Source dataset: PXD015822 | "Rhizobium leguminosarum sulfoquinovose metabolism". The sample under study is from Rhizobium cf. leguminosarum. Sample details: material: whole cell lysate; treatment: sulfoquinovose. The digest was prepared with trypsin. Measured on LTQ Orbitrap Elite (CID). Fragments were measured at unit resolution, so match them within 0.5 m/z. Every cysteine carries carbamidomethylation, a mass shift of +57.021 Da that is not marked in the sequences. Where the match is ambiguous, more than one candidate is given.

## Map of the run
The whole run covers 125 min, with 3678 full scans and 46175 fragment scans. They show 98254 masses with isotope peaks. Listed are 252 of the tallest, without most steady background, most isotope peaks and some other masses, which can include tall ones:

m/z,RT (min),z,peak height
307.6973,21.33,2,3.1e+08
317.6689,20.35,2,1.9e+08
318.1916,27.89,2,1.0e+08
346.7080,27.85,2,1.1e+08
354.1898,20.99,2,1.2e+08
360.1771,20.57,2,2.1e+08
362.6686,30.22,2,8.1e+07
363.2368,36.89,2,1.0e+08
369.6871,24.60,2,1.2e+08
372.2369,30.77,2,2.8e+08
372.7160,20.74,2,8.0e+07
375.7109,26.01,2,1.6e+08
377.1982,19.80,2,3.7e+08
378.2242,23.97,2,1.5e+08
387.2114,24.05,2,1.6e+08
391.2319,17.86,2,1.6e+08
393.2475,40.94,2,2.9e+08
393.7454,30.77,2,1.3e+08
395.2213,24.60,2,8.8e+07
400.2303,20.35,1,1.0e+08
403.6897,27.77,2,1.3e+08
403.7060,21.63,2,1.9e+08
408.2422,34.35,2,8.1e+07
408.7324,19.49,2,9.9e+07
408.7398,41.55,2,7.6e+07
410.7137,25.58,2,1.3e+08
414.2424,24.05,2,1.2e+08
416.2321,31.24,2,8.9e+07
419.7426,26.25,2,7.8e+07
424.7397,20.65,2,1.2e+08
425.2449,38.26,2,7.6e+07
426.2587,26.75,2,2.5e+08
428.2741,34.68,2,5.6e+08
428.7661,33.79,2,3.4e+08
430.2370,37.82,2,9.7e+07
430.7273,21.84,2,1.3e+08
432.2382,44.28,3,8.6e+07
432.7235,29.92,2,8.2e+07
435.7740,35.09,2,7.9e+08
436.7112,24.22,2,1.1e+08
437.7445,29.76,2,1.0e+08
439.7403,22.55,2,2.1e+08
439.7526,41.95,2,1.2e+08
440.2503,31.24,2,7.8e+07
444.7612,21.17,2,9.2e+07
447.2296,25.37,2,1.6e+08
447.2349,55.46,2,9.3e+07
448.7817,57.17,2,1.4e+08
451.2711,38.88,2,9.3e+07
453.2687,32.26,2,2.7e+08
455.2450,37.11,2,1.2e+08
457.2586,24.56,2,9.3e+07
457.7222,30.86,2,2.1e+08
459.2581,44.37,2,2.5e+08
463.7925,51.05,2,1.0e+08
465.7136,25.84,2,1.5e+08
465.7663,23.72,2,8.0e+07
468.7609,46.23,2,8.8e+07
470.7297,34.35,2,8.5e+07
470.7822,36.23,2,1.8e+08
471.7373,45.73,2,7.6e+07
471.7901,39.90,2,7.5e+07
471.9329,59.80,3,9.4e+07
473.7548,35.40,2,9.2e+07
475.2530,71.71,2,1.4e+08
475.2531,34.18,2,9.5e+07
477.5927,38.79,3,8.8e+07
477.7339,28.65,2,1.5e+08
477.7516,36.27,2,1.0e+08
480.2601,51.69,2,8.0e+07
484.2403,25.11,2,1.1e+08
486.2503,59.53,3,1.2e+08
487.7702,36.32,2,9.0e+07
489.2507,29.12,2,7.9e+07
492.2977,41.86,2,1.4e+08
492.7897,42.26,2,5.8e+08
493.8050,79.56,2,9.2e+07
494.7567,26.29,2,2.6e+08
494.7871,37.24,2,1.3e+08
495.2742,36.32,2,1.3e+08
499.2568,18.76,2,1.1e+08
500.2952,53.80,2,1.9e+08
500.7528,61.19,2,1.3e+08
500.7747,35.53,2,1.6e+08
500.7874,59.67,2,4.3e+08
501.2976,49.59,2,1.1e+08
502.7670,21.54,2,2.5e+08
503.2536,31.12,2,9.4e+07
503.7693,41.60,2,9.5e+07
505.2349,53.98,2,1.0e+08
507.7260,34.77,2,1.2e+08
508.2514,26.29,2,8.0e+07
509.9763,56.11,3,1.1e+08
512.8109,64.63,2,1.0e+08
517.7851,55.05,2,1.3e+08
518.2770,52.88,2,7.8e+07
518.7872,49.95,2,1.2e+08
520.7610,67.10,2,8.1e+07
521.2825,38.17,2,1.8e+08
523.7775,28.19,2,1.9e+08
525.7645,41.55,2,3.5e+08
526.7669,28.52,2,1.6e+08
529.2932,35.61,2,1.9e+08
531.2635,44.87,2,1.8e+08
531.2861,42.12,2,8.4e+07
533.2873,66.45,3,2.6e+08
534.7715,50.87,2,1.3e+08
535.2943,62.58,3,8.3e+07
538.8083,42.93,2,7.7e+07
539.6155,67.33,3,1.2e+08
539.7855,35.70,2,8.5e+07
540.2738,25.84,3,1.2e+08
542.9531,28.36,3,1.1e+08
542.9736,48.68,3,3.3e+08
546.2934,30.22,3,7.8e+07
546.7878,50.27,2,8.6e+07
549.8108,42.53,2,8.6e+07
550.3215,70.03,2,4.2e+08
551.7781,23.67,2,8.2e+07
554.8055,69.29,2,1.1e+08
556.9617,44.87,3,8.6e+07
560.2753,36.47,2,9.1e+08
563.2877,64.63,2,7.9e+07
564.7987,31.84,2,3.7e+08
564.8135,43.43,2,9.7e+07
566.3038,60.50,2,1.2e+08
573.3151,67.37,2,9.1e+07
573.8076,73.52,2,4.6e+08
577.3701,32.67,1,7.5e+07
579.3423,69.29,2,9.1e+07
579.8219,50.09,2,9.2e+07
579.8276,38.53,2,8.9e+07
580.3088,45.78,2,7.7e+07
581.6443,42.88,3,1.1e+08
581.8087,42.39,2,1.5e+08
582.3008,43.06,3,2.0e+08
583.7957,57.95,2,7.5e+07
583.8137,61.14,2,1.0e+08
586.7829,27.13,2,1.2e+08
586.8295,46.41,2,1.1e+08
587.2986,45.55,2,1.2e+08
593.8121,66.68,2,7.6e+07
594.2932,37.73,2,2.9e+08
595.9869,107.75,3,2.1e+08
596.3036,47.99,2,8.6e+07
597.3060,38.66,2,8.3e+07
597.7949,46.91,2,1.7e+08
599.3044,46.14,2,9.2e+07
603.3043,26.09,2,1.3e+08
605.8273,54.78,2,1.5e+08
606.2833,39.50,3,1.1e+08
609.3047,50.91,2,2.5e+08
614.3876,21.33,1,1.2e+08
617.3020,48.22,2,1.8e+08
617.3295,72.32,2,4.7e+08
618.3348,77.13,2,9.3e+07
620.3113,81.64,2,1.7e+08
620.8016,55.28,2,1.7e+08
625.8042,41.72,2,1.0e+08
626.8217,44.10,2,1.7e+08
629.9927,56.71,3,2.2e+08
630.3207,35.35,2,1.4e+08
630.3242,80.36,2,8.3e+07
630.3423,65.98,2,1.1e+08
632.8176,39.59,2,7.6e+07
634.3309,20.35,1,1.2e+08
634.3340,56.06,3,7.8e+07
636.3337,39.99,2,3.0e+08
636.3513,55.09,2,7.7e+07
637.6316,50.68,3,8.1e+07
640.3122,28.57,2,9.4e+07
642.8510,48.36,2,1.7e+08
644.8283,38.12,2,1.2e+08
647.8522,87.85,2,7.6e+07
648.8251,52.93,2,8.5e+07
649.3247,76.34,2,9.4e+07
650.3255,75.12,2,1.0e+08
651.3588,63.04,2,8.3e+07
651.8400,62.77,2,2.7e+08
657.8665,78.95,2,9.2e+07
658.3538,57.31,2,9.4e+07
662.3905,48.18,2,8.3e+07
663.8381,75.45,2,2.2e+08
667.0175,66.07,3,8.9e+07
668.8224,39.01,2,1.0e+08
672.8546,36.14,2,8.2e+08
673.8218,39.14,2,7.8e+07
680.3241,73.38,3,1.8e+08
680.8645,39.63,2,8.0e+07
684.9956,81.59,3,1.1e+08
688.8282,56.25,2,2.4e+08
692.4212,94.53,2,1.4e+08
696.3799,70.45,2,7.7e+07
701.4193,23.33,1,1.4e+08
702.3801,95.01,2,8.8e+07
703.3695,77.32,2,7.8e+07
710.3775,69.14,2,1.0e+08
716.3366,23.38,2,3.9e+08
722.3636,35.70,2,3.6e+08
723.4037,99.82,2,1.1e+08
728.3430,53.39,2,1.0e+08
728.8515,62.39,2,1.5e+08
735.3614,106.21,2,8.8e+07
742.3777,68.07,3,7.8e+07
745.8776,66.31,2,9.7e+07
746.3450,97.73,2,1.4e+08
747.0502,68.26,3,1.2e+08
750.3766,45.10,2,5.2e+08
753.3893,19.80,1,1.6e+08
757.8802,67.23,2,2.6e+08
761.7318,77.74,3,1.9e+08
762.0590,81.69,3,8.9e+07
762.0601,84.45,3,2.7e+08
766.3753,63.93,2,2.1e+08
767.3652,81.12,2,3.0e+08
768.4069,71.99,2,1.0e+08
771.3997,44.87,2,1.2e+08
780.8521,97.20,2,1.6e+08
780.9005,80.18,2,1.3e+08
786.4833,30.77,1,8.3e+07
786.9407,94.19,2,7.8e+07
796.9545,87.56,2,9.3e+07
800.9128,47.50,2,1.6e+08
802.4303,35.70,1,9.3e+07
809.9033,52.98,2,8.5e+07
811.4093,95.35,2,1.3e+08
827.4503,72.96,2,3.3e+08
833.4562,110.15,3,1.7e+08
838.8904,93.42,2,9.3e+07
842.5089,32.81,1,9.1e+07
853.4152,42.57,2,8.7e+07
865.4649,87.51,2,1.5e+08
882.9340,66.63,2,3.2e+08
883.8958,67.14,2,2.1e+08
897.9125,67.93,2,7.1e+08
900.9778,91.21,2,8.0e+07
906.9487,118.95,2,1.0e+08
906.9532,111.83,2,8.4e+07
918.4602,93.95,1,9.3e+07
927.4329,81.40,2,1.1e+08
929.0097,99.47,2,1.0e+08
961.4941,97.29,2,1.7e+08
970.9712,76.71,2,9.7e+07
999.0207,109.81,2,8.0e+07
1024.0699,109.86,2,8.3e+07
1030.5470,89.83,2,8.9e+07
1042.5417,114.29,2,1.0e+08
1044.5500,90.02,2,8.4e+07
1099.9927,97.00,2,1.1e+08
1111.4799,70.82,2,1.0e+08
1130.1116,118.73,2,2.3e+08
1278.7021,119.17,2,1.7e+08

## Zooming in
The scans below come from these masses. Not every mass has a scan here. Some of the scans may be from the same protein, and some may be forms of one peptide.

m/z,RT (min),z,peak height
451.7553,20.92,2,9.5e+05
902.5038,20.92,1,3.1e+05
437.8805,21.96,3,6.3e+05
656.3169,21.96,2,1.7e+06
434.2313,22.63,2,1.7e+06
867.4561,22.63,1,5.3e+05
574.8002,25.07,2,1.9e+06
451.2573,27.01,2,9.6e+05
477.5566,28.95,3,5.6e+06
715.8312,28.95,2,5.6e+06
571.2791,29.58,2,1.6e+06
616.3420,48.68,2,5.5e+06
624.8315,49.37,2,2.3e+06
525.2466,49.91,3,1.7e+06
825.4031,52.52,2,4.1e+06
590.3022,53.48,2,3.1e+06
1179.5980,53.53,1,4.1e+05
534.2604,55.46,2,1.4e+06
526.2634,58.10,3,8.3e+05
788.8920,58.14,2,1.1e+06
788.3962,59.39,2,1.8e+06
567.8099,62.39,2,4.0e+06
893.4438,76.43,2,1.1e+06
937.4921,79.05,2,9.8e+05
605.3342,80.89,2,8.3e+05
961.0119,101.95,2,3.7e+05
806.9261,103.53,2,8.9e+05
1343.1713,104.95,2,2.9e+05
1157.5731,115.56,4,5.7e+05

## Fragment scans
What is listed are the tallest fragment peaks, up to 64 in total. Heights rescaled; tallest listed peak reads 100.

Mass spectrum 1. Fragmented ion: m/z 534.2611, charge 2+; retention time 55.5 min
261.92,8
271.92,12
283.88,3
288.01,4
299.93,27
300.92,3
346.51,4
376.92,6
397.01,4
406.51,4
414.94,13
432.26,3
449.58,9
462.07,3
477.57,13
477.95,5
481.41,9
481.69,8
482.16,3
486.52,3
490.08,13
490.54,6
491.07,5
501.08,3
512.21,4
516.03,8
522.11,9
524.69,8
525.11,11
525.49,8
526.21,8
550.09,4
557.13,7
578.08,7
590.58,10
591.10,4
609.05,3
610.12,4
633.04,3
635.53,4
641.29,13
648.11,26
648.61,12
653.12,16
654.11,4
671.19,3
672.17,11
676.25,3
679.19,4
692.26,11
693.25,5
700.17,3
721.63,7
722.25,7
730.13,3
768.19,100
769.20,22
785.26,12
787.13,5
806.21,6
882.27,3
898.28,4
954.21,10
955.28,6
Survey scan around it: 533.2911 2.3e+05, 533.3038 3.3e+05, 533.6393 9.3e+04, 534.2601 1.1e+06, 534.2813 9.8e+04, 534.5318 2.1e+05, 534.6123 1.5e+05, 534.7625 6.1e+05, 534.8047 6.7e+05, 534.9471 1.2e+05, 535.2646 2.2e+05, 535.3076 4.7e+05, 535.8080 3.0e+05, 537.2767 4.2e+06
Candidate peptides:
- IWDYIDSR (secure)
Assigned peaks:
y2+: 261.92
a2+: 271.92
b2+: 299.93
y3+: 376.92
b3-H2O+: 397.01
b3+: 414.94
y7++: 477.57
y4+: 490.08
parent-H2O++: 525.11
a4+: 550.09
b4+: 578.08
y5+: 653.12
y5+ isotope: 654.11
y6+: 768.19
y6+ isotope: 769.20
b6+: 806.21
y7+: 954.21
y7+ isotope: 955.28

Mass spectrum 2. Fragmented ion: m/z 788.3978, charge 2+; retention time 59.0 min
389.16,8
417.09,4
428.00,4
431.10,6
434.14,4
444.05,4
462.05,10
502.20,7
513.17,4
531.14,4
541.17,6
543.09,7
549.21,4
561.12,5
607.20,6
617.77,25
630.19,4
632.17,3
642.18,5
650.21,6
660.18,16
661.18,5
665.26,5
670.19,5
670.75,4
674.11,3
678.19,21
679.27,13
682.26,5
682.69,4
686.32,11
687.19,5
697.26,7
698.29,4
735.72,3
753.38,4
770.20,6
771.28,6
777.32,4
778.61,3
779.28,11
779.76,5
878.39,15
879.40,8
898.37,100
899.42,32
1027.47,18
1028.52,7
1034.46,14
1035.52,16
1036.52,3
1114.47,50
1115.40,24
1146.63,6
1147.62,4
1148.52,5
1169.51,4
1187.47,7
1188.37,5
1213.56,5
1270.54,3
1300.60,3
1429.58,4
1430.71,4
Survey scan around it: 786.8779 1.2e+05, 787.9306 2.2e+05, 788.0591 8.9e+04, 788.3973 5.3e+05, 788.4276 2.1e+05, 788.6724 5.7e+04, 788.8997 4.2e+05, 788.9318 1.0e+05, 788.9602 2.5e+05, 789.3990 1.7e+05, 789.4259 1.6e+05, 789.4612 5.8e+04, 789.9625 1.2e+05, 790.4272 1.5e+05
Candidate peptides:
- AFSGVSEPDPTVLEK (secure)
Assigned peaks:
y3+: 389.16
a5+: 434.14
b5-H2O+: 444.05
b5+: 462.05
b6-H2O+: 531.14
b6+: 549.21
y11++: 607.20
a7+: 650.21
b7-H2O+: 660.18
b7-H2O+ isotope: 661.18
b7+: 678.19
y6+: 686.32
y6+ isotope: 687.19
parent-H2O++: 779.28
y8+: 898.37
y8+ isotope: 899.42
y9+: 1027.47
y9+ isotope: 1028.52
y10+: 1114.47
y10+ isotope: 1115.40
b12-H2O+: 1169.51
b12+: 1187.47
b12+ isotope: 1188.37
y11+: 1213.56
y12+: 1270.54
b13+: 1300.60
b14+: 1429.58

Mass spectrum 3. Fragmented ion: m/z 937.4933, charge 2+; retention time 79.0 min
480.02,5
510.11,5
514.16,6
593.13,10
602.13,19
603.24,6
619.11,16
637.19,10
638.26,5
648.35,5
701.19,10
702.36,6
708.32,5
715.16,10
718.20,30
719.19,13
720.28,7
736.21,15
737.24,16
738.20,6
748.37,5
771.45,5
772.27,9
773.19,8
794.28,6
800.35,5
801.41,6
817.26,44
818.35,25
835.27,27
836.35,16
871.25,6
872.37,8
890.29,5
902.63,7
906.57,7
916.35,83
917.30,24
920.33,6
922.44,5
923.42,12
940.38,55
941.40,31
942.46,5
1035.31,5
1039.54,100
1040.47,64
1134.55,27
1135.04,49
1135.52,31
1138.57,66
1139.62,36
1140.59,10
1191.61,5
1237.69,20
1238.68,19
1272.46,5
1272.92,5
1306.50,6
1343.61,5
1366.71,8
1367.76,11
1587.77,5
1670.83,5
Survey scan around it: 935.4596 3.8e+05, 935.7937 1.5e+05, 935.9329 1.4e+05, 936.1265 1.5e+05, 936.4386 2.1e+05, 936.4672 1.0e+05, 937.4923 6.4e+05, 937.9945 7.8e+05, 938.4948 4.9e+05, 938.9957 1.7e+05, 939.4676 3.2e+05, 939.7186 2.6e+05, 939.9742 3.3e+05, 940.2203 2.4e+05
Candidate peptides:
- TWGYEVVVPAAVAQQAGK (secure)
Assigned peaks:
a4+: 480.02
y5-NH3+: 514.16
y6+: 602.13
y6+ isotope: 603.24
b5-H2O+: 619.11
b5+: 637.19
b5+ isotope: 638.26
y7+: 701.19
a6+: 708.32
b6-H2O+: 718.20
b6-H2O+ isotope: 719.19
b6+: 736.21
y8+: 772.27
b7-H2O+: 817.26
b7-H2O+ isotope: 818.35
b7+: 835.27
b7+ isotope: 836.35
b8-H2O+: 916.35
b8-H2O+ isotope: 917.30
y10-H2O+: 922.44
y10-NH3+: 923.42
y10+: 940.38
y10+ isotope: 941.40
y11+: 1039.54
y11+ isotope: 1040.47
y12+: 1138.57
y12+ isotope: 1139.62
y13+: 1237.69
y13+ isotope: 1238.68
b12+: 1272.46
b13+: 1343.61
y14+: 1366.71
b16+: 1670.83

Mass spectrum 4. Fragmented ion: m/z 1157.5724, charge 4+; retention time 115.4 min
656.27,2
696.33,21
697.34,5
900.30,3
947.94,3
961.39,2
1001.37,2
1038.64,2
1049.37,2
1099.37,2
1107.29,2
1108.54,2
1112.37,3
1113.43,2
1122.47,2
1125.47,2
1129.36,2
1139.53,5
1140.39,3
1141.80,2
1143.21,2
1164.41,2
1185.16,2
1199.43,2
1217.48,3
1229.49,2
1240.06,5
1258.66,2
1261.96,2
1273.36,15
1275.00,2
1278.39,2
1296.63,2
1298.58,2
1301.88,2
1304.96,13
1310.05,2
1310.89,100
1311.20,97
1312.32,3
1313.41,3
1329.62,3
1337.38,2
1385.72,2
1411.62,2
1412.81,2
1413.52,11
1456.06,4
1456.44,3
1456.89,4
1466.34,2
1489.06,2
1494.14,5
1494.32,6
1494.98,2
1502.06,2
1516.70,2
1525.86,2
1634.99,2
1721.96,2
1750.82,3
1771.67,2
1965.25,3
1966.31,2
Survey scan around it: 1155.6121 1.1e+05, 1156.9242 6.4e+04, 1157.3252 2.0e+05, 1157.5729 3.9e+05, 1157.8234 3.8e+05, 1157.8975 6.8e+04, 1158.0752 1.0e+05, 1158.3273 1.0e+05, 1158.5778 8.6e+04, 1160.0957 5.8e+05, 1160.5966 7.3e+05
Candidate peptides: none found

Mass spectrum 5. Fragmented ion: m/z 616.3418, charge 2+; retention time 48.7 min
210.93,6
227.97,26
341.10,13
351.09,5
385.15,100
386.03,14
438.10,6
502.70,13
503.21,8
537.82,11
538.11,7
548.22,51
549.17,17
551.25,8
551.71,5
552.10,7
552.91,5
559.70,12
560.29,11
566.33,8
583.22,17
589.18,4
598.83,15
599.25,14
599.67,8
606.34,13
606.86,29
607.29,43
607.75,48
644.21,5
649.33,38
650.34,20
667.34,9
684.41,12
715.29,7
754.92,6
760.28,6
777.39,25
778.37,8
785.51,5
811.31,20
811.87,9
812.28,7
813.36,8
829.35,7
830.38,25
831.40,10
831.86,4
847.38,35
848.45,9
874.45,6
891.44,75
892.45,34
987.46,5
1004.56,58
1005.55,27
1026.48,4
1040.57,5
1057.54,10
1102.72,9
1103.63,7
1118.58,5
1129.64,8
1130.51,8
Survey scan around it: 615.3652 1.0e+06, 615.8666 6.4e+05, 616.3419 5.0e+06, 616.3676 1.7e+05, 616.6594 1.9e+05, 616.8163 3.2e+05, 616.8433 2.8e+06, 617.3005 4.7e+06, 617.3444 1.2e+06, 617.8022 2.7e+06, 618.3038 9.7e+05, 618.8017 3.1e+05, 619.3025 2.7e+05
Candidate peptides:
- ININQTYPLR (secure)
Assigned peaks:
b2-NH3+: 210.93
b2+: 227.97
b3+: 341.10
y3+: 385.15
y3+ isotope: 386.03
b4-NH3+: 438.10
y8++: 502.70
y4+: 548.22
y4+ isotope: 549.17
y9++: 559.70
b5+: 583.22
parent-H2O++: 607.75
y5+: 649.33
y5+ isotope: 650.34
b6-NH3+: 667.34
b6+: 684.41
y6-NH3+: 760.28
y6+: 777.39
y6+ isotope: 778.37
b7-H2O+: 829.35
b7-NH3+: 830.38
b7-NH3+ isotope: 831.40
b7+: 847.38
b7+ isotope: 848.45
y7-NH3+: 874.45
y7+: 891.44
y7+ isotope: 892.45
y8-NH3+: 987.46
y8+: 1004.56
y8+ isotope: 1005.55
b9-NH3+: 1040.57
b9+: 1057.54
y9+: 1118.58

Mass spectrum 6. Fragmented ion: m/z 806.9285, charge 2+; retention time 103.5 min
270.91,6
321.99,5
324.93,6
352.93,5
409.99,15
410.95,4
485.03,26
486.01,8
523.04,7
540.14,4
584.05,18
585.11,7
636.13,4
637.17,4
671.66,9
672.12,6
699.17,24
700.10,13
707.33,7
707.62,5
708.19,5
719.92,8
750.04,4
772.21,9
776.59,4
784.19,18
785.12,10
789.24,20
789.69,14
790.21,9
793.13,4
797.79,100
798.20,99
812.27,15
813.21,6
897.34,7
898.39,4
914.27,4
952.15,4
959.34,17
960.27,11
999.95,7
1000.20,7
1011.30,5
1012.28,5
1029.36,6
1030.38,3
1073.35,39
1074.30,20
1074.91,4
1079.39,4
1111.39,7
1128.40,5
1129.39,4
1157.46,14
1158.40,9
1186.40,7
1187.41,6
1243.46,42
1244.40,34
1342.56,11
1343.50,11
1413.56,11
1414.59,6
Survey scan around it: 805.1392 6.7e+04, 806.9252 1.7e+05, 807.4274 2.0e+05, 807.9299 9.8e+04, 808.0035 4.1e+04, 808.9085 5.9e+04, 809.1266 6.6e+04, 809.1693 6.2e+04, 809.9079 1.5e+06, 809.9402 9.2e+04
Candidate peptides:
- QAAVGLNFIDVYFR (secure)
Assigned peaks:
b3+: 270.91
y2+: 321.99
b4-NH3+: 352.93
b5-NH3+: 409.99
b5-NH3+ isotope: 410.95
y3+: 485.03
y3+ isotope: 486.01
b6-NH3+: 523.04
b6+: 540.14
y4+: 584.05
y4+ isotope: 585.11
b7-H2O+: 636.13
b7-NH3+: 637.17
y11++: 671.66
y5+: 699.17
y5+ isotope: 700.10
y12++: 707.33
b8-NH3+: 784.19
b8-NH3+ isotope: 785.12
parent-H2O++: 797.79
y6+: 812.27
y6+ isotope: 813.21
b9-NH3+: 897.34
b9-NH3+ isotope: 898.39
b9+: 914.27
y7+: 959.34
y7+ isotope: 960.27
b10-H2O+: 1011.30
b10-NH3+: 1012.28
b10+: 1029.36
b10+ isotope: 1030.38
y8+: 1073.35
y8+ isotope: 1074.30
b11-NH3+: 1111.39
b11+: 1128.40
b11+ isotope: 1129.39
y9+: 1186.40
y9+ isotope: 1187.41
y10+: 1243.46
y10+ isotope: 1244.40
y11+: 1342.56
y12+: 1413.56
y12+ isotope: 1414.59

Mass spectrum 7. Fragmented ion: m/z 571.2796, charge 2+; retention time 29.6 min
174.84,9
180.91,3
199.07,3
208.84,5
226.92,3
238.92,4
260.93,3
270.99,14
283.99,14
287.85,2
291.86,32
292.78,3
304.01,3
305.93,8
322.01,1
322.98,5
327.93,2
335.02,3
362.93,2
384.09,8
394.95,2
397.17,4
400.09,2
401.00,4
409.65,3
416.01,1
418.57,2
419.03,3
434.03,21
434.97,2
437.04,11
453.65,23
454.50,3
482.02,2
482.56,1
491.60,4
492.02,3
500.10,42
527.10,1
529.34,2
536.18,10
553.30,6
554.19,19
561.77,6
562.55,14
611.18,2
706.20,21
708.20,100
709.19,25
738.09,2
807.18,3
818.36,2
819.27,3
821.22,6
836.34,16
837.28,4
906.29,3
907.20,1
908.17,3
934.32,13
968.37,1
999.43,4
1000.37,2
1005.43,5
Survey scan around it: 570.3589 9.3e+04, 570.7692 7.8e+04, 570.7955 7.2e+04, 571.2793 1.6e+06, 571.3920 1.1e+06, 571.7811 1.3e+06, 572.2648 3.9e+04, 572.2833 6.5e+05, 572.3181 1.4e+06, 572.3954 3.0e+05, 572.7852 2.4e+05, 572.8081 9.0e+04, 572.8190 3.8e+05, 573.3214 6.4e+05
Candidate peptides:
- AAYQPEFTSK (secure)
Assigned peaks:
b3+: 305.93
y3+: 335.02
b4+: 434.03
b4+ isotope: 434.97
y4+: 482.02
y8++: 500.10
y9++: 536.18
y5+: 611.18
y6+: 708.20
y6+ isotope: 709.19
b7+: 807.18
y7-NH3+: 819.27
y7+: 836.34
y7+ isotope: 837.28
b8+: 908.17
y8+: 999.43
y8+ isotope: 1000.37

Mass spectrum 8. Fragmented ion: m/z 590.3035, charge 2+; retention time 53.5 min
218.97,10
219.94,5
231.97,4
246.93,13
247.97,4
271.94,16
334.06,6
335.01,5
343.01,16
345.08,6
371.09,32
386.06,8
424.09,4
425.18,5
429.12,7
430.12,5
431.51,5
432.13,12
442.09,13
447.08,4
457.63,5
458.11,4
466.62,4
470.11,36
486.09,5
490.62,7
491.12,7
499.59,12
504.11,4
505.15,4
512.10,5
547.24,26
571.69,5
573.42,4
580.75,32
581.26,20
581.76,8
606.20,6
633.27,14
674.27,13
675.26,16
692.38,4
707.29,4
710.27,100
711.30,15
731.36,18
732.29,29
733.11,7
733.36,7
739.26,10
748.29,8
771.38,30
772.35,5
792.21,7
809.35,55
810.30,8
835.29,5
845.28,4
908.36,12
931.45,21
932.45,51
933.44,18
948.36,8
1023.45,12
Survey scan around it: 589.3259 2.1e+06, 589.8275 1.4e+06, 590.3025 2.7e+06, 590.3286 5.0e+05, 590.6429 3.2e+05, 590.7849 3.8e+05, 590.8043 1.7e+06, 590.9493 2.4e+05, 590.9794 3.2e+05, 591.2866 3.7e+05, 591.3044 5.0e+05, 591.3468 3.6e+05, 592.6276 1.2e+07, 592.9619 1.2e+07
Candidate peptides:
- GVDVVYDSIGR (secure)
Assigned peaks:
y2+: 231.97
b3+: 271.94
y3+: 345.08
b4+: 371.09
y4+: 432.13
b5+: 470.11
y5+: 547.24
parent-H2O++: 581.26
b6+: 633.27
y6+: 710.27
y6+ isotope: 711.30
b7+: 748.29
y7-NH3+: 792.21
y7+: 809.35
y7+ isotope: 810.30
b8+: 835.29
y8+: 908.36
b9+: 948.36
y9+: 1023.45

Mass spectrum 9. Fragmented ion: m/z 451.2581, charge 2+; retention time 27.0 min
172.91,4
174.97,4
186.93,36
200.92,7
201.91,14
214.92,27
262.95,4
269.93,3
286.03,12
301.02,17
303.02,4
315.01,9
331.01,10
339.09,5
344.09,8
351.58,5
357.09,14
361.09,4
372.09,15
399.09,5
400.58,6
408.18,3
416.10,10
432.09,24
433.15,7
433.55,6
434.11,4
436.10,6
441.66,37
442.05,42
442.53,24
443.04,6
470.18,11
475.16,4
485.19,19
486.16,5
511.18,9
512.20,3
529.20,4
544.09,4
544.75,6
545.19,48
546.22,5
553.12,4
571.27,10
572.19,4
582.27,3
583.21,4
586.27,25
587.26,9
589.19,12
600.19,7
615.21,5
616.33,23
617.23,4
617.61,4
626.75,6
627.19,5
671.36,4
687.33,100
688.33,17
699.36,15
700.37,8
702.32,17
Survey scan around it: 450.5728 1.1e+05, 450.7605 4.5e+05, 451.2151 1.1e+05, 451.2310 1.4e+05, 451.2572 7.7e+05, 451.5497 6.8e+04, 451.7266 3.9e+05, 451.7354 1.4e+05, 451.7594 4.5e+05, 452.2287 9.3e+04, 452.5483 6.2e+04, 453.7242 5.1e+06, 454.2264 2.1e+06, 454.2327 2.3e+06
Candidate peptides:
- TLAAIEQR (secure)
Assigned peaks:
y1+: 174.97
a2+: 186.93
b2+: 214.92
b3+: 286.03
y2+: 303.02
b4-H2O+: 339.09
y6++: 344.09
b4+: 357.09
y3+: 432.09
y3+ isotope: 433.15
parent-H2O++: 442.05
b5+: 470.18
y4+: 545.19
y4+ isotope: 546.22
a6+: 571.27
y5+: 616.33
y5+ isotope: 617.23
y6+: 687.33
y6+ isotope: 688.33

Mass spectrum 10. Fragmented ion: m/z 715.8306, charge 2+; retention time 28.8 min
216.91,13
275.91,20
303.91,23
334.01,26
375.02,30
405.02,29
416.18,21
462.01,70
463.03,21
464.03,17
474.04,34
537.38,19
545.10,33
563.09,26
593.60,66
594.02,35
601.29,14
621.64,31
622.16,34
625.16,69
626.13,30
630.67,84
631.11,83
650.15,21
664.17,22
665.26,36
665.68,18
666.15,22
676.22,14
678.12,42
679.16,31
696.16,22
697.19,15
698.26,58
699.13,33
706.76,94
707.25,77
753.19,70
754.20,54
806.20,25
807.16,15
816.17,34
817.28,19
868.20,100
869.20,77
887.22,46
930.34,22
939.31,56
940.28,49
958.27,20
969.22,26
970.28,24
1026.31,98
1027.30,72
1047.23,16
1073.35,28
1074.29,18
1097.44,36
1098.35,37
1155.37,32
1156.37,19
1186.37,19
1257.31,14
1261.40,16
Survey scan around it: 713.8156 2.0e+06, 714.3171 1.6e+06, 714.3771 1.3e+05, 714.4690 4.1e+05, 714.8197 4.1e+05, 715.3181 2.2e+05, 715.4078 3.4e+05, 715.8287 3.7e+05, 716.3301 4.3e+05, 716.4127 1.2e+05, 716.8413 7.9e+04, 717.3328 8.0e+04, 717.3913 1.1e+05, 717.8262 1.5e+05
Candidate peptides:
- VAYASADGAYSAER (secure)
Assigned peaks:
y2+: 303.91
b3+: 334.01
y3+: 375.02
b4+: 405.02
y4+: 462.01
y4+ isotope: 463.03
b5-H2O+: 474.04
b6-H2O+: 545.10
b6+: 563.09
y5+: 625.16
y5+ isotope: 626.13
y12++: 630.67
a7+: 650.15
b7+: 678.12
y6+: 696.16
parent-H2O++: 706.76
y7+: 753.19
b9+: 806.20
b9+ isotope: 807.16
y8+: 868.20
y9+: 939.31
b10+: 969.22
y10+: 1026.31
y10+ isotope: 1027.30
y11+: 1097.44

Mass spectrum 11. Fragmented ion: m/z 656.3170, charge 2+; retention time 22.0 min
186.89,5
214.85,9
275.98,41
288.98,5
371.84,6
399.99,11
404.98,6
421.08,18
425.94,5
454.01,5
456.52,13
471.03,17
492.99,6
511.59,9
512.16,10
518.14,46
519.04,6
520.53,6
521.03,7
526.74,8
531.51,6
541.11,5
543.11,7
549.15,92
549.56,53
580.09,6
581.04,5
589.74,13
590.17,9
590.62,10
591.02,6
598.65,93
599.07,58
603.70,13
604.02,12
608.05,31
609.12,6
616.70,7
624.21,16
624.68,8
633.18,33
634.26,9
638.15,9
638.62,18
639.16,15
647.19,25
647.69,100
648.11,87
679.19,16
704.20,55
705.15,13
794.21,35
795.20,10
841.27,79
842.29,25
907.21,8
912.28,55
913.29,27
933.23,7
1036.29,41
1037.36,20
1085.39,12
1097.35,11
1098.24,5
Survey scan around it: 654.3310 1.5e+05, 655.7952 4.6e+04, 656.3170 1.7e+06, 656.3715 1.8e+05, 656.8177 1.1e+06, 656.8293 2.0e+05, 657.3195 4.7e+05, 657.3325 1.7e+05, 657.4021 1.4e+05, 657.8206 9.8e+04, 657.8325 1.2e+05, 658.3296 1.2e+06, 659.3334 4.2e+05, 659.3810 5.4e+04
Candidate peptides:
- DVGQAHADLETR (secure)
Assigned peaks:
a2+: 186.89
b2+: 214.85
y2+: 275.98
b4+: 399.99
y3+: 404.98
y7++: 421.08
b5-NH3+: 454.01
y8++: 456.52
b5+: 471.03
y9-H2O++: 511.59
y4+: 518.14
y4+ isotope: 519.04
y9++: 520.53
y10++: 549.15
a6+: 580.09
y11-H2O++: 589.74
b6-H2O+: 590.17
y11++: 598.65
b6+: 608.05
b6+ isotope: 609.12
y5+: 633.18
y5+ isotope: 634.26
parent-H2O++: 647.19
b7+: 679.19
y6+: 704.20
y6+ isotope: 705.15
b8+: 794.21
b8+ isotope: 795.20
y7+: 841.27
y7+ isotope: 842.29
b9+: 907.21
y8+: 912.28
y8+ isotope: 913.29
b10+: 1036.29
b10+ isotope: 1037.36
y10+: 1097.35
y10+ isotope: 1098.24

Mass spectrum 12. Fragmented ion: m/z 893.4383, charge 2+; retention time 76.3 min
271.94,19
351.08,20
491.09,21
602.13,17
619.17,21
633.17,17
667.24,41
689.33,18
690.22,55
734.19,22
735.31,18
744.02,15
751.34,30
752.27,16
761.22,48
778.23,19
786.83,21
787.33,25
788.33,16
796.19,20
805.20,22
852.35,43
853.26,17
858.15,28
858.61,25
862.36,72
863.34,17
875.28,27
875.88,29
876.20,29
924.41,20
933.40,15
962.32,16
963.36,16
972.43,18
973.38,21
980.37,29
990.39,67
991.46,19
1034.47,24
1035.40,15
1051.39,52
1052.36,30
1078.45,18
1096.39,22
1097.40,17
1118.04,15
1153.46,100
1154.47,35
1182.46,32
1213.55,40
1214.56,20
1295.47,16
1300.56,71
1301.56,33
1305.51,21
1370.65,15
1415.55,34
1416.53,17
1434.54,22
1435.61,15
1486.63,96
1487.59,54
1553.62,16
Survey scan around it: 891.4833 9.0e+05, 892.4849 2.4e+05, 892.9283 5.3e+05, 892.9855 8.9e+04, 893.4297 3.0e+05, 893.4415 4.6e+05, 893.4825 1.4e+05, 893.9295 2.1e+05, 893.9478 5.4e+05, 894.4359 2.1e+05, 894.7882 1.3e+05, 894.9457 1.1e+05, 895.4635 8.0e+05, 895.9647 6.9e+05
Candidate peptides:
- WIADFYQTAAQSGISK (probable)
Assigned peaks:
a2+: 271.94
y5+: 491.09
y6-NH3+: 602.13
y6+: 619.17
b5+: 633.17
y7+: 690.22
y14++: 744.02
y8+: 761.22
b6-H2O+: 778.23
b6+: 796.19
y9+: 862.36
y9+ isotope: 863.34
b7+: 924.41
y10-H2O+: 972.43
y10-NH3+: 973.38
y10+: 990.39
y10+ isotope: 991.46
b9-H2O+: 1078.45
b9+: 1096.39
b9+ isotope: 1097.40
y11+: 1153.46
y11+ isotope: 1154.47
b11+: 1295.47
y12+: 1300.56
y12+ isotope: 1301.56
y13+: 1415.55
y13+ isotope: 1416.53
y14+: 1486.63
y14+ isotope: 1487.59

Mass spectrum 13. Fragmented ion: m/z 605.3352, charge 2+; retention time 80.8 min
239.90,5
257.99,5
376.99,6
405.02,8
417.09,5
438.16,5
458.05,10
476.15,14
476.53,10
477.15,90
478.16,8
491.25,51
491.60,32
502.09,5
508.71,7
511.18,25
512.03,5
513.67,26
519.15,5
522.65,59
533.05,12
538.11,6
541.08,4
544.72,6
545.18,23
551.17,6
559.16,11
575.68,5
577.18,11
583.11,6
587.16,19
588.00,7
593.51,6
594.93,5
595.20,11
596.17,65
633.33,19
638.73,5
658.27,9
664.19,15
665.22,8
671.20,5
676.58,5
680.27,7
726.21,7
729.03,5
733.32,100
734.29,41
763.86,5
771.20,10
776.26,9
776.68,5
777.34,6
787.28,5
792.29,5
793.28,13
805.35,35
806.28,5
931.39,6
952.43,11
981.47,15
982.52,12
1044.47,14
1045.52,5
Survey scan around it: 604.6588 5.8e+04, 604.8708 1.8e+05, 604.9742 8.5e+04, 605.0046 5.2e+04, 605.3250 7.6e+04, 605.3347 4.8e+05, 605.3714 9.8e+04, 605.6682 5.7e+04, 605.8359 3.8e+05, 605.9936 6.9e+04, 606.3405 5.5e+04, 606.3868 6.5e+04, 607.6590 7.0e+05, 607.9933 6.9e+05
Candidate peptides:
- GSLFATRPTLF (secure)
Assigned peaks:
b3+: 257.99
b4+: 405.02
b5+: 476.15
y4+: 477.15
y4+ isotope: 478.16
b10++: 522.65
b6-H2O+: 559.16
b6+: 577.18
parent-H2O++: 596.17
y5+: 633.33
b7+: 733.32
y6+: 734.29
y7-H2O+: 787.28
y7+: 805.35
y7+ isotope: 806.28
b9+: 931.39
y8+: 952.43
b10+: 1044.47
b10+ isotope: 1045.52

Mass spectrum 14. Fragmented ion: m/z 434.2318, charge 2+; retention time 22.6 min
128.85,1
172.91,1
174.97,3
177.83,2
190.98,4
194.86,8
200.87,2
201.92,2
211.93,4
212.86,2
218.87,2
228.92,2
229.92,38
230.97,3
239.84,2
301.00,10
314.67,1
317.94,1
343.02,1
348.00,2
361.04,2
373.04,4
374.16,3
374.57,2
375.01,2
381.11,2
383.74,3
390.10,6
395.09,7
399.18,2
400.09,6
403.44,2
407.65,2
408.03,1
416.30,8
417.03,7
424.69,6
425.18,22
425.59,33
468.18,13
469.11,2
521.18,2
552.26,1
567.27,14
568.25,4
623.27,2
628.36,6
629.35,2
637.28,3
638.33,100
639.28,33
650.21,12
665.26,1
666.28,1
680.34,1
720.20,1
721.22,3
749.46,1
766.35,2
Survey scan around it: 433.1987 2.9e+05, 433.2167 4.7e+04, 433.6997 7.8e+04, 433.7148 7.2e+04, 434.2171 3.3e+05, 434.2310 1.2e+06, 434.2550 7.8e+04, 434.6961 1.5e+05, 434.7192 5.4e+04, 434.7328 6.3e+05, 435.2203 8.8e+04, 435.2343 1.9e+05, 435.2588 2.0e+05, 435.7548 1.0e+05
Candidate peptides:
- TQAVSFSK (secure)
Assigned peaks:
b2-H2O+: 211.93
b2+: 229.92
b3+: 301.00
y3+: 381.11
y7++: 383.74
b4+: 400.09
parent-H2O++: 425.59
y4+: 468.18
y5+: 567.27
y5+ isotope: 568.25
y6+: 638.33
y6+ isotope: 639.28
b7+: 721.22

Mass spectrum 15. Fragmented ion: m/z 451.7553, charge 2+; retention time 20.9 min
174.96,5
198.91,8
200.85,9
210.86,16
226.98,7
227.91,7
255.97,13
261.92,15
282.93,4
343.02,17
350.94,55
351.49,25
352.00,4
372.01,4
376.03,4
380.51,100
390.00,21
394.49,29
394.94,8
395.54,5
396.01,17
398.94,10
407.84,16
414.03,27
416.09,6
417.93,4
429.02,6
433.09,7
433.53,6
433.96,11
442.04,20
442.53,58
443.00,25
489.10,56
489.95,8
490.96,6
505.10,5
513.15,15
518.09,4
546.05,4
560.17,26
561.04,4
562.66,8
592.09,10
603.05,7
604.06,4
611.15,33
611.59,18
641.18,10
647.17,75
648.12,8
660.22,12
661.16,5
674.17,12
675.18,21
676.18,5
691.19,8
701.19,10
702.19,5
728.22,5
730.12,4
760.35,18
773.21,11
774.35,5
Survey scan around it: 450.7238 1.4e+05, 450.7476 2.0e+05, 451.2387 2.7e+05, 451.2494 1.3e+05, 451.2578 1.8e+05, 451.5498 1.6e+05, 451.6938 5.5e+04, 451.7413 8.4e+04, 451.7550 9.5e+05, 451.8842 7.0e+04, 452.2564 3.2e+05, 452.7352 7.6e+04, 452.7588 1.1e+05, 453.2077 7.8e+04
Candidate peptides:
- AAISAVQSR (secure)
Assigned peaks:
y1+: 174.96
a3+: 227.91
b3+: 255.97
y2+: 261.92
b4+: 343.02
y7++: 380.51
y3+: 390.00
b5-H2O+: 396.01
b5+: 414.03
y8++: 416.09
parent-H2O++: 442.53
y4+: 489.10
y4+ isotope: 489.95
b6+: 513.15
y5+: 560.17
y5+ isotope: 561.04
b7+: 641.18
y6+: 647.17
y6+ isotope: 648.12
b8+: 728.22
y7+: 760.35

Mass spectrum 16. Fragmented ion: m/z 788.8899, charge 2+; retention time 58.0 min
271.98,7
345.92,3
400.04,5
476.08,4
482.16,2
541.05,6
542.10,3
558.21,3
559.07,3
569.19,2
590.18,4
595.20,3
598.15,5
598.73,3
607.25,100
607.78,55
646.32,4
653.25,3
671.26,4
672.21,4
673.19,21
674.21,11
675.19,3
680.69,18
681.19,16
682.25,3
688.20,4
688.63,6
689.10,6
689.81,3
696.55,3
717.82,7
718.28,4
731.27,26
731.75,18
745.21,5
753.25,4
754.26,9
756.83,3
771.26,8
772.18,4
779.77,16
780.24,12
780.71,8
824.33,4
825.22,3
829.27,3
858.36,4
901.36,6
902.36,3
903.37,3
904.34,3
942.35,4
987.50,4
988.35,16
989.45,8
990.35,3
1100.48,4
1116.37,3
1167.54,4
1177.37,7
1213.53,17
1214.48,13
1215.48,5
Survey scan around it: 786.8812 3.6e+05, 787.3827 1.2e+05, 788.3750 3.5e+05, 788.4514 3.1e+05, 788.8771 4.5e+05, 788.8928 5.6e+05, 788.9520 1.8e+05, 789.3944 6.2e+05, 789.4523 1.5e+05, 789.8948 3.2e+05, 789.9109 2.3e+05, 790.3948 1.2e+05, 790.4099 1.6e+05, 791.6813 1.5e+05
Candidate peptides:
- DTFPQSLDCLKPR (probable)
Assigned peaks:
y2+: 271.98
b3-H2O+: 345.92
y3+: 400.04
y10++: 607.25
y5+: 673.19
y5+ isotope: 674.21
y11++: 680.69
y12++: 731.27
b7-H2O+ or y6-NH3+: 771.26
parent-H2O++: 779.77
y7+: 901.36
y7+ isotope: 902.36
y8+: 988.35
y8+ isotope: 989.45
y9+: 1116.37
b10+: 1177.37
y10+: 1213.53
y10+ isotope: 1214.48

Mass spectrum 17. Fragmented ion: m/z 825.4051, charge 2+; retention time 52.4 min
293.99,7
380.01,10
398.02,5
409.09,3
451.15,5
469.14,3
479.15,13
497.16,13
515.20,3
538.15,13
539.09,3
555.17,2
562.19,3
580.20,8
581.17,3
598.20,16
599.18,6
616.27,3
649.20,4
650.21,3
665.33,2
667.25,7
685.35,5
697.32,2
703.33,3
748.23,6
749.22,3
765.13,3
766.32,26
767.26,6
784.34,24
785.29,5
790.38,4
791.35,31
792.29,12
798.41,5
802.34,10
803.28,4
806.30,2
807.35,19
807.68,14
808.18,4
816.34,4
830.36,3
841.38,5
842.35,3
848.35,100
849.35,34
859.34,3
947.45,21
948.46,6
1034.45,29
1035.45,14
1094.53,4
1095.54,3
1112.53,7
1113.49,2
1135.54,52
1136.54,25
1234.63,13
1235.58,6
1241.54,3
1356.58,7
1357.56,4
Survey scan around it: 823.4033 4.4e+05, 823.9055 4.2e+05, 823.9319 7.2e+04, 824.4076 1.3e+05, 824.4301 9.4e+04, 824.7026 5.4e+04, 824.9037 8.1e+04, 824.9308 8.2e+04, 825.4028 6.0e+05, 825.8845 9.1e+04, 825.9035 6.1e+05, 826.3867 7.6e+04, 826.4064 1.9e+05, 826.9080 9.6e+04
Candidate peptides:
- EGAGTVTSVGPGVEDFK (secure)
Assigned peaks:
y2+: 293.99
y3+: 409.09
b6-H2O+: 497.16
b6+: 515.20
y4+: 538.15
y4+ isotope: 539.09
b7-H2O+: 598.20
b7+: 616.27
b8-H2O+: 685.35
b8+: 703.33
b9-H2O+: 784.34
b9-H2O+ isotope: 785.29
y7+: 791.35
y7+ isotope: 792.29
b9+: 802.34
b9+ isotope: 803.28
parent-H2O++: 816.34
y8-H2O+: 830.36
b10-H2O+: 841.38
b10-H2O+ isotope: 842.35
y8+: 848.35
y8+ isotope: 849.35
b10+: 859.34
y9+: 947.45
y9+ isotope: 948.46
y10+: 1034.45
y10+ isotope: 1035.45
b13-H2O+: 1094.53
b13-H2O+ isotope: 1095.54
b13+: 1112.53
b13+ isotope: 1113.49
y11+: 1135.54
y11+ isotope: 1136.54
y12+: 1234.63
y12+ isotope: 1235.58
b14+: 1241.54
b15+: 1356.58
b15+ isotope: 1357.56

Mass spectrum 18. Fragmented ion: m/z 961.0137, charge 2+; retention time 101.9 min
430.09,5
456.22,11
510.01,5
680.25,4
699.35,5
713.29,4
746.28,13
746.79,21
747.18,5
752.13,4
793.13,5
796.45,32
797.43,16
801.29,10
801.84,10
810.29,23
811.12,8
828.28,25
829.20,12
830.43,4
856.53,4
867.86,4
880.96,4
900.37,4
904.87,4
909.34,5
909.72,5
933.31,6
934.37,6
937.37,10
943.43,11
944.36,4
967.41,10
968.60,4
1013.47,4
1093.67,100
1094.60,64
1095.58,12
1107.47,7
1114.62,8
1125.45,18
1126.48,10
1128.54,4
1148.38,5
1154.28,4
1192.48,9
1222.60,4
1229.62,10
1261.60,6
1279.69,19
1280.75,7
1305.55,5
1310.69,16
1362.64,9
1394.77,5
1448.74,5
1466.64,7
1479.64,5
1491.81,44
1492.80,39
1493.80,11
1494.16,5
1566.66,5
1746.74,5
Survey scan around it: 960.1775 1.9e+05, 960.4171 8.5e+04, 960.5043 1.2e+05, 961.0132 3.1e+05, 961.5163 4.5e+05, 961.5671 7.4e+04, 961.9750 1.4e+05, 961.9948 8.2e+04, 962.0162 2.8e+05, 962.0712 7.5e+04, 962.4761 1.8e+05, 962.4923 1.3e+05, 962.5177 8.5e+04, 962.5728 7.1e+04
Candidate peptides:
- IGMQPDGEPSLPLLNALR (secure)
Assigned peaks:
b4+: 430.09
y4-NH3+: 456.22
y14++: 746.79
y7+: 796.45
y7+ isotope: 797.43
b8-H2O+: 810.29
b8-H2O+ isotope: 811.12
b8+: 828.28
b8+ isotope: 829.20
y8+: 909.72
y10+: 1093.67
y10+ isotope: 1094.60
b11-H2O+: 1107.47
b11+: 1125.45
b11+ isotope: 1126.48
y12-H2O+: 1261.60
y12+: 1279.69
y12+ isotope: 1280.75
y13+: 1394.77
b14+: 1448.74
y14+: 1491.81
y14+ isotope: 1492.80
b17+: 1746.74

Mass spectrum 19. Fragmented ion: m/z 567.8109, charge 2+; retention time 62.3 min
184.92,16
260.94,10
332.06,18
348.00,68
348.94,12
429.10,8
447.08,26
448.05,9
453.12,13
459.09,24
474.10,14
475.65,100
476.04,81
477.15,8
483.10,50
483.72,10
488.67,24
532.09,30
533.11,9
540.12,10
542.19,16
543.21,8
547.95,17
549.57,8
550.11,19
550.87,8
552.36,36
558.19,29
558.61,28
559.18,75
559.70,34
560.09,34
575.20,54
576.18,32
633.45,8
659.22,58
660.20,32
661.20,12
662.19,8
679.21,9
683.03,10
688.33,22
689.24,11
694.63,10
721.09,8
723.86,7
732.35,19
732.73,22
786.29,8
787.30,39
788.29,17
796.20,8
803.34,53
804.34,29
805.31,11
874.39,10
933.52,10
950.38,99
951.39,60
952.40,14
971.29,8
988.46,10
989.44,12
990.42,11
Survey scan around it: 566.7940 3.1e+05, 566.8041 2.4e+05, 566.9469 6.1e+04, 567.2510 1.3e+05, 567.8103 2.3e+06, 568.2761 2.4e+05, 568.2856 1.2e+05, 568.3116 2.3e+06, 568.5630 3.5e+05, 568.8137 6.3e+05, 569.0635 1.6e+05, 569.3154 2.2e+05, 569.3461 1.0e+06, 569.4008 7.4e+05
Candidate peptides:
- ALFDIVQSNK (secure)
Assigned peaks:
b2+: 184.92
y2+: 260.94
b3+: 332.06
y3+: 348.00
b4-H2O+: 429.10
b4+: 447.08
b4+ isotope: 448.05
y4-NH3+: 459.09
y8++: 475.65
y4+: 476.04
y4+ isotope: 477.15
b5-H2O+: 542.19
b5-H2O+ isotope: 543.21
y5-NH3+: 558.19
parent-H2O++: 558.61
parent-NH3++: 559.70
y5+: 575.20
b6+: 659.22
b6+ isotope: 660.20
y6+: 688.33
y6+ isotope: 689.24
y7-NH3+: 786.29
b7+: 787.30
b7+ isotope: 788.29
y7+: 803.34
y7+ isotope: 804.34
b8+: 874.39
y8+: 950.38
y8+ isotope: 951.39
b9-NH3+: 971.29
b9+: 988.46

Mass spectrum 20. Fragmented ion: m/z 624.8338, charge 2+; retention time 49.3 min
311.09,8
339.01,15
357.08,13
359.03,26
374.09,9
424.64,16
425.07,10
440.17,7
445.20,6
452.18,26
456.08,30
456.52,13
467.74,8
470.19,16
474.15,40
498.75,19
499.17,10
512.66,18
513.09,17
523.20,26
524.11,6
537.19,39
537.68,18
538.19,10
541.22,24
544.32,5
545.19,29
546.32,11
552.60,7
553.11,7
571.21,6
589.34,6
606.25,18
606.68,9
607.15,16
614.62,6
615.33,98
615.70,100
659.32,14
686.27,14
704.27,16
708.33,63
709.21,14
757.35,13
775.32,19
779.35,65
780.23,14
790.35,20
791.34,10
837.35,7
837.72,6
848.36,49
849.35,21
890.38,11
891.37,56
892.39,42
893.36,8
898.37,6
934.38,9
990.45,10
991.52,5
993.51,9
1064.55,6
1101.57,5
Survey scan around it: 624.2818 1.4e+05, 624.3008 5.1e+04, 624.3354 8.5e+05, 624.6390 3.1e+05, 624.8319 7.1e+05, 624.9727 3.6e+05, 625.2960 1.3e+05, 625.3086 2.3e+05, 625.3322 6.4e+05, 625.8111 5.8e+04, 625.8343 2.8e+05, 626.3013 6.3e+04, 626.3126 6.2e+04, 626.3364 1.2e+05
Candidate peptides:
- ALATLAYADPSR (secure)
Assigned peaks:
b4+: 357.08
y3+: 359.03
b5-H2O+: 452.18
b5+: 470.19
y4+: 474.15
b6-H2O+: 523.20
b6-H2O+ isotope: 524.11
b6+: 541.22
y5+: 545.19
y5+ isotope: 546.32
y11++: 589.34
parent-H2O++: 615.70
b7-H2O+: 686.27
b7+: 704.27
y6+: 708.33
y6+ isotope: 709.21
b8-H2O+: 757.35
b8+: 775.32
y7+: 779.35
y7+ isotope: 780.23
b9+: 890.38
y8+: 892.39
y8+ isotope: 893.36
y9+: 993.51
y10+: 1064.55

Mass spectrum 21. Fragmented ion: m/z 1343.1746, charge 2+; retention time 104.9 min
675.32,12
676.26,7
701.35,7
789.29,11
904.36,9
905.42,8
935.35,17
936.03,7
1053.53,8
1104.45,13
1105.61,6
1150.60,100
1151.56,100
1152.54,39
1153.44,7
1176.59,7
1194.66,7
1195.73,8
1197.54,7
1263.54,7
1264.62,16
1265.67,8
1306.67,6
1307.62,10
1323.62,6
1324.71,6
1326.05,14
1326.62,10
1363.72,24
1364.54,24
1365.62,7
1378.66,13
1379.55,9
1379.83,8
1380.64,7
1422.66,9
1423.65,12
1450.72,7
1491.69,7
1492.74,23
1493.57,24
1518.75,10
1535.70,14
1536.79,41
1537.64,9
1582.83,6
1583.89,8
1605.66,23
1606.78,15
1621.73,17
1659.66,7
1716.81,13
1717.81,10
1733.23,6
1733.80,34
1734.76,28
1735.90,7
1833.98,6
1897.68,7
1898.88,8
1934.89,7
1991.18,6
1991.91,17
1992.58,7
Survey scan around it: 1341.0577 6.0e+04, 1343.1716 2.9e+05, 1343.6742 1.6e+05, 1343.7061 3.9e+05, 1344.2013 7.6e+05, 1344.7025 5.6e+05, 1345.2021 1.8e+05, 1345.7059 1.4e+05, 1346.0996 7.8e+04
Candidate peptides:
- TGGPEVFDYVEIDLPPPSAGEVQIR (probable)
Assigned peaks:
y6+: 701.35
y10+: 1053.53
y11+: 1150.60
b11-H2O+: 1176.59
b11+: 1194.66
y12+: 1263.54
y23++: 1264.62
b12+: 1307.62
y13+: 1378.66
y13+ isotope: 1379.55
b13+: 1422.66
y14+: 1491.69
b14+: 1535.70

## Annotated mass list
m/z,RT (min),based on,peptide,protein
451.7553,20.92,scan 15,AAISAVQSR,Lytic murein transglycosylase (A0A7Y2R1B5)
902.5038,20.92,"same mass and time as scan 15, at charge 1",AAISAVQSR,Lytic murein transglycosylase (A0A7Y2R1B5)
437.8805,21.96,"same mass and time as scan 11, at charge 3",DVGQAHADLETR,NADPH:quinone reductase (A0A6P0BCI4)
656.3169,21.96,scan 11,DVGQAHADLETR,NADPH:quinone reductase (A0A6P0BCI4)
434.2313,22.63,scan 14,TQAVSFSK,NADPH:quinone reductase (A0A6P0BCI4)
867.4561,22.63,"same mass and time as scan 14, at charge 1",TQAVSFSK,NADPH:quinone reductase (A0A6P0BCI4)
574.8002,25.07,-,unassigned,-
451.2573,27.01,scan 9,TLAAIEQR,Lytic murein transglycosylase (A0A7Y2R1B5)
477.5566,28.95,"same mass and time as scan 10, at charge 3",VAYASADGAYSAER,NADPH:quinone reductase (A0A6P0BCI4)
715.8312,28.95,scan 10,VAYASADGAYSAER,NADPH:quinone reductase (A0A6P0BCI4)
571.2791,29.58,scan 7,AAYQPEFTSK,Lytic murein transglycosylase (A0A7Y2R1B5)
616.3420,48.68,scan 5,ININQTYPLR,NADPH:quinone reductase (A0A6P0BCI4)
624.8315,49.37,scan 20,ALATLAYADPSR,Lytic murein transglycosylase (A0A7Y2R1B5)
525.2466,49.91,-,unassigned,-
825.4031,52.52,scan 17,EGAGTVTSVGPGVEDFK,NADPH:quinone reductase (A0A6P0BCI4)
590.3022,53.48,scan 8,GVDVVYDSIGR,NADPH:quinone reductase (A0A6P0BCI4)
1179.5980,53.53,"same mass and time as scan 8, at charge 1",GVDVVYDSIGR,NADPH:quinone reductase (A0A6P0BCI4)
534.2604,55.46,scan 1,IWDYIDSR,Lytic murein transglycosylase (A0A7Y2R1B5)
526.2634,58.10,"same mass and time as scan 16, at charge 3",DTFPQSLDCLKPR,NADPH:quinone reductase (A0A6P0BCI4)
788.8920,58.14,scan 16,DTFPQSLDCLKPR,NADPH:quinone reductase (A0A6P0BCI4)
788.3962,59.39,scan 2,AFSGVSEPDPTVLEK,Lytic murein transglycosylase (A0A7Y2R1B5)
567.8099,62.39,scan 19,ALFDIVQSNK,NADPH:quinone reductase (A0A6P0BCI4)
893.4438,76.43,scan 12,WIADFYQTAAQSGISK,Lytic murein transglycosylase (A0A7Y2R1B5)
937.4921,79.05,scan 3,TWGYEVVVPAAVAQQAGK,Lytic murein transglycosylase (A0A7Y2R1B5)
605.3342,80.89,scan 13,GSLFATRPTLF,NADPH:quinone reductase (A0A6P0BCI4)
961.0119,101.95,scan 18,IGMQPDGEPSLPLLNALR,Lytic murein transglycosylase (A0A7Y2R1B5)
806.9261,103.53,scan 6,QAAVGLNFIDVYFR,NADPH:quinone reductase (A0A6P0BCI4)
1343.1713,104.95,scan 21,TGGPEVFDYVEIDLPPPSAGEVQIR,a variant or close relative of NADPH:quinone reductase (A0A6P0BCI4)
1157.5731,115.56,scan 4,unassigned,-

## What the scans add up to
- Scans 1, 2, 3, 7, 9, 12, 15, 18 and 20: 9 peptides of Lytic murein transglycosylase (HLI17_04305, A0A7Y2R1B5, Rhizobium laguerreae). These scans cover residues 38-53, 59-91, 110-117, 151-162, 245-262 and 380-406 of its 407 residues.
- Scans 5, 6, 8, 10, 11, 13, 14, 16, 17, 19 and 21: 11 peptides of NADPH:quinone reductase (GR204_21930, A0A6P0BCI4, Rhizobium leguminosarum) or of its close relatives.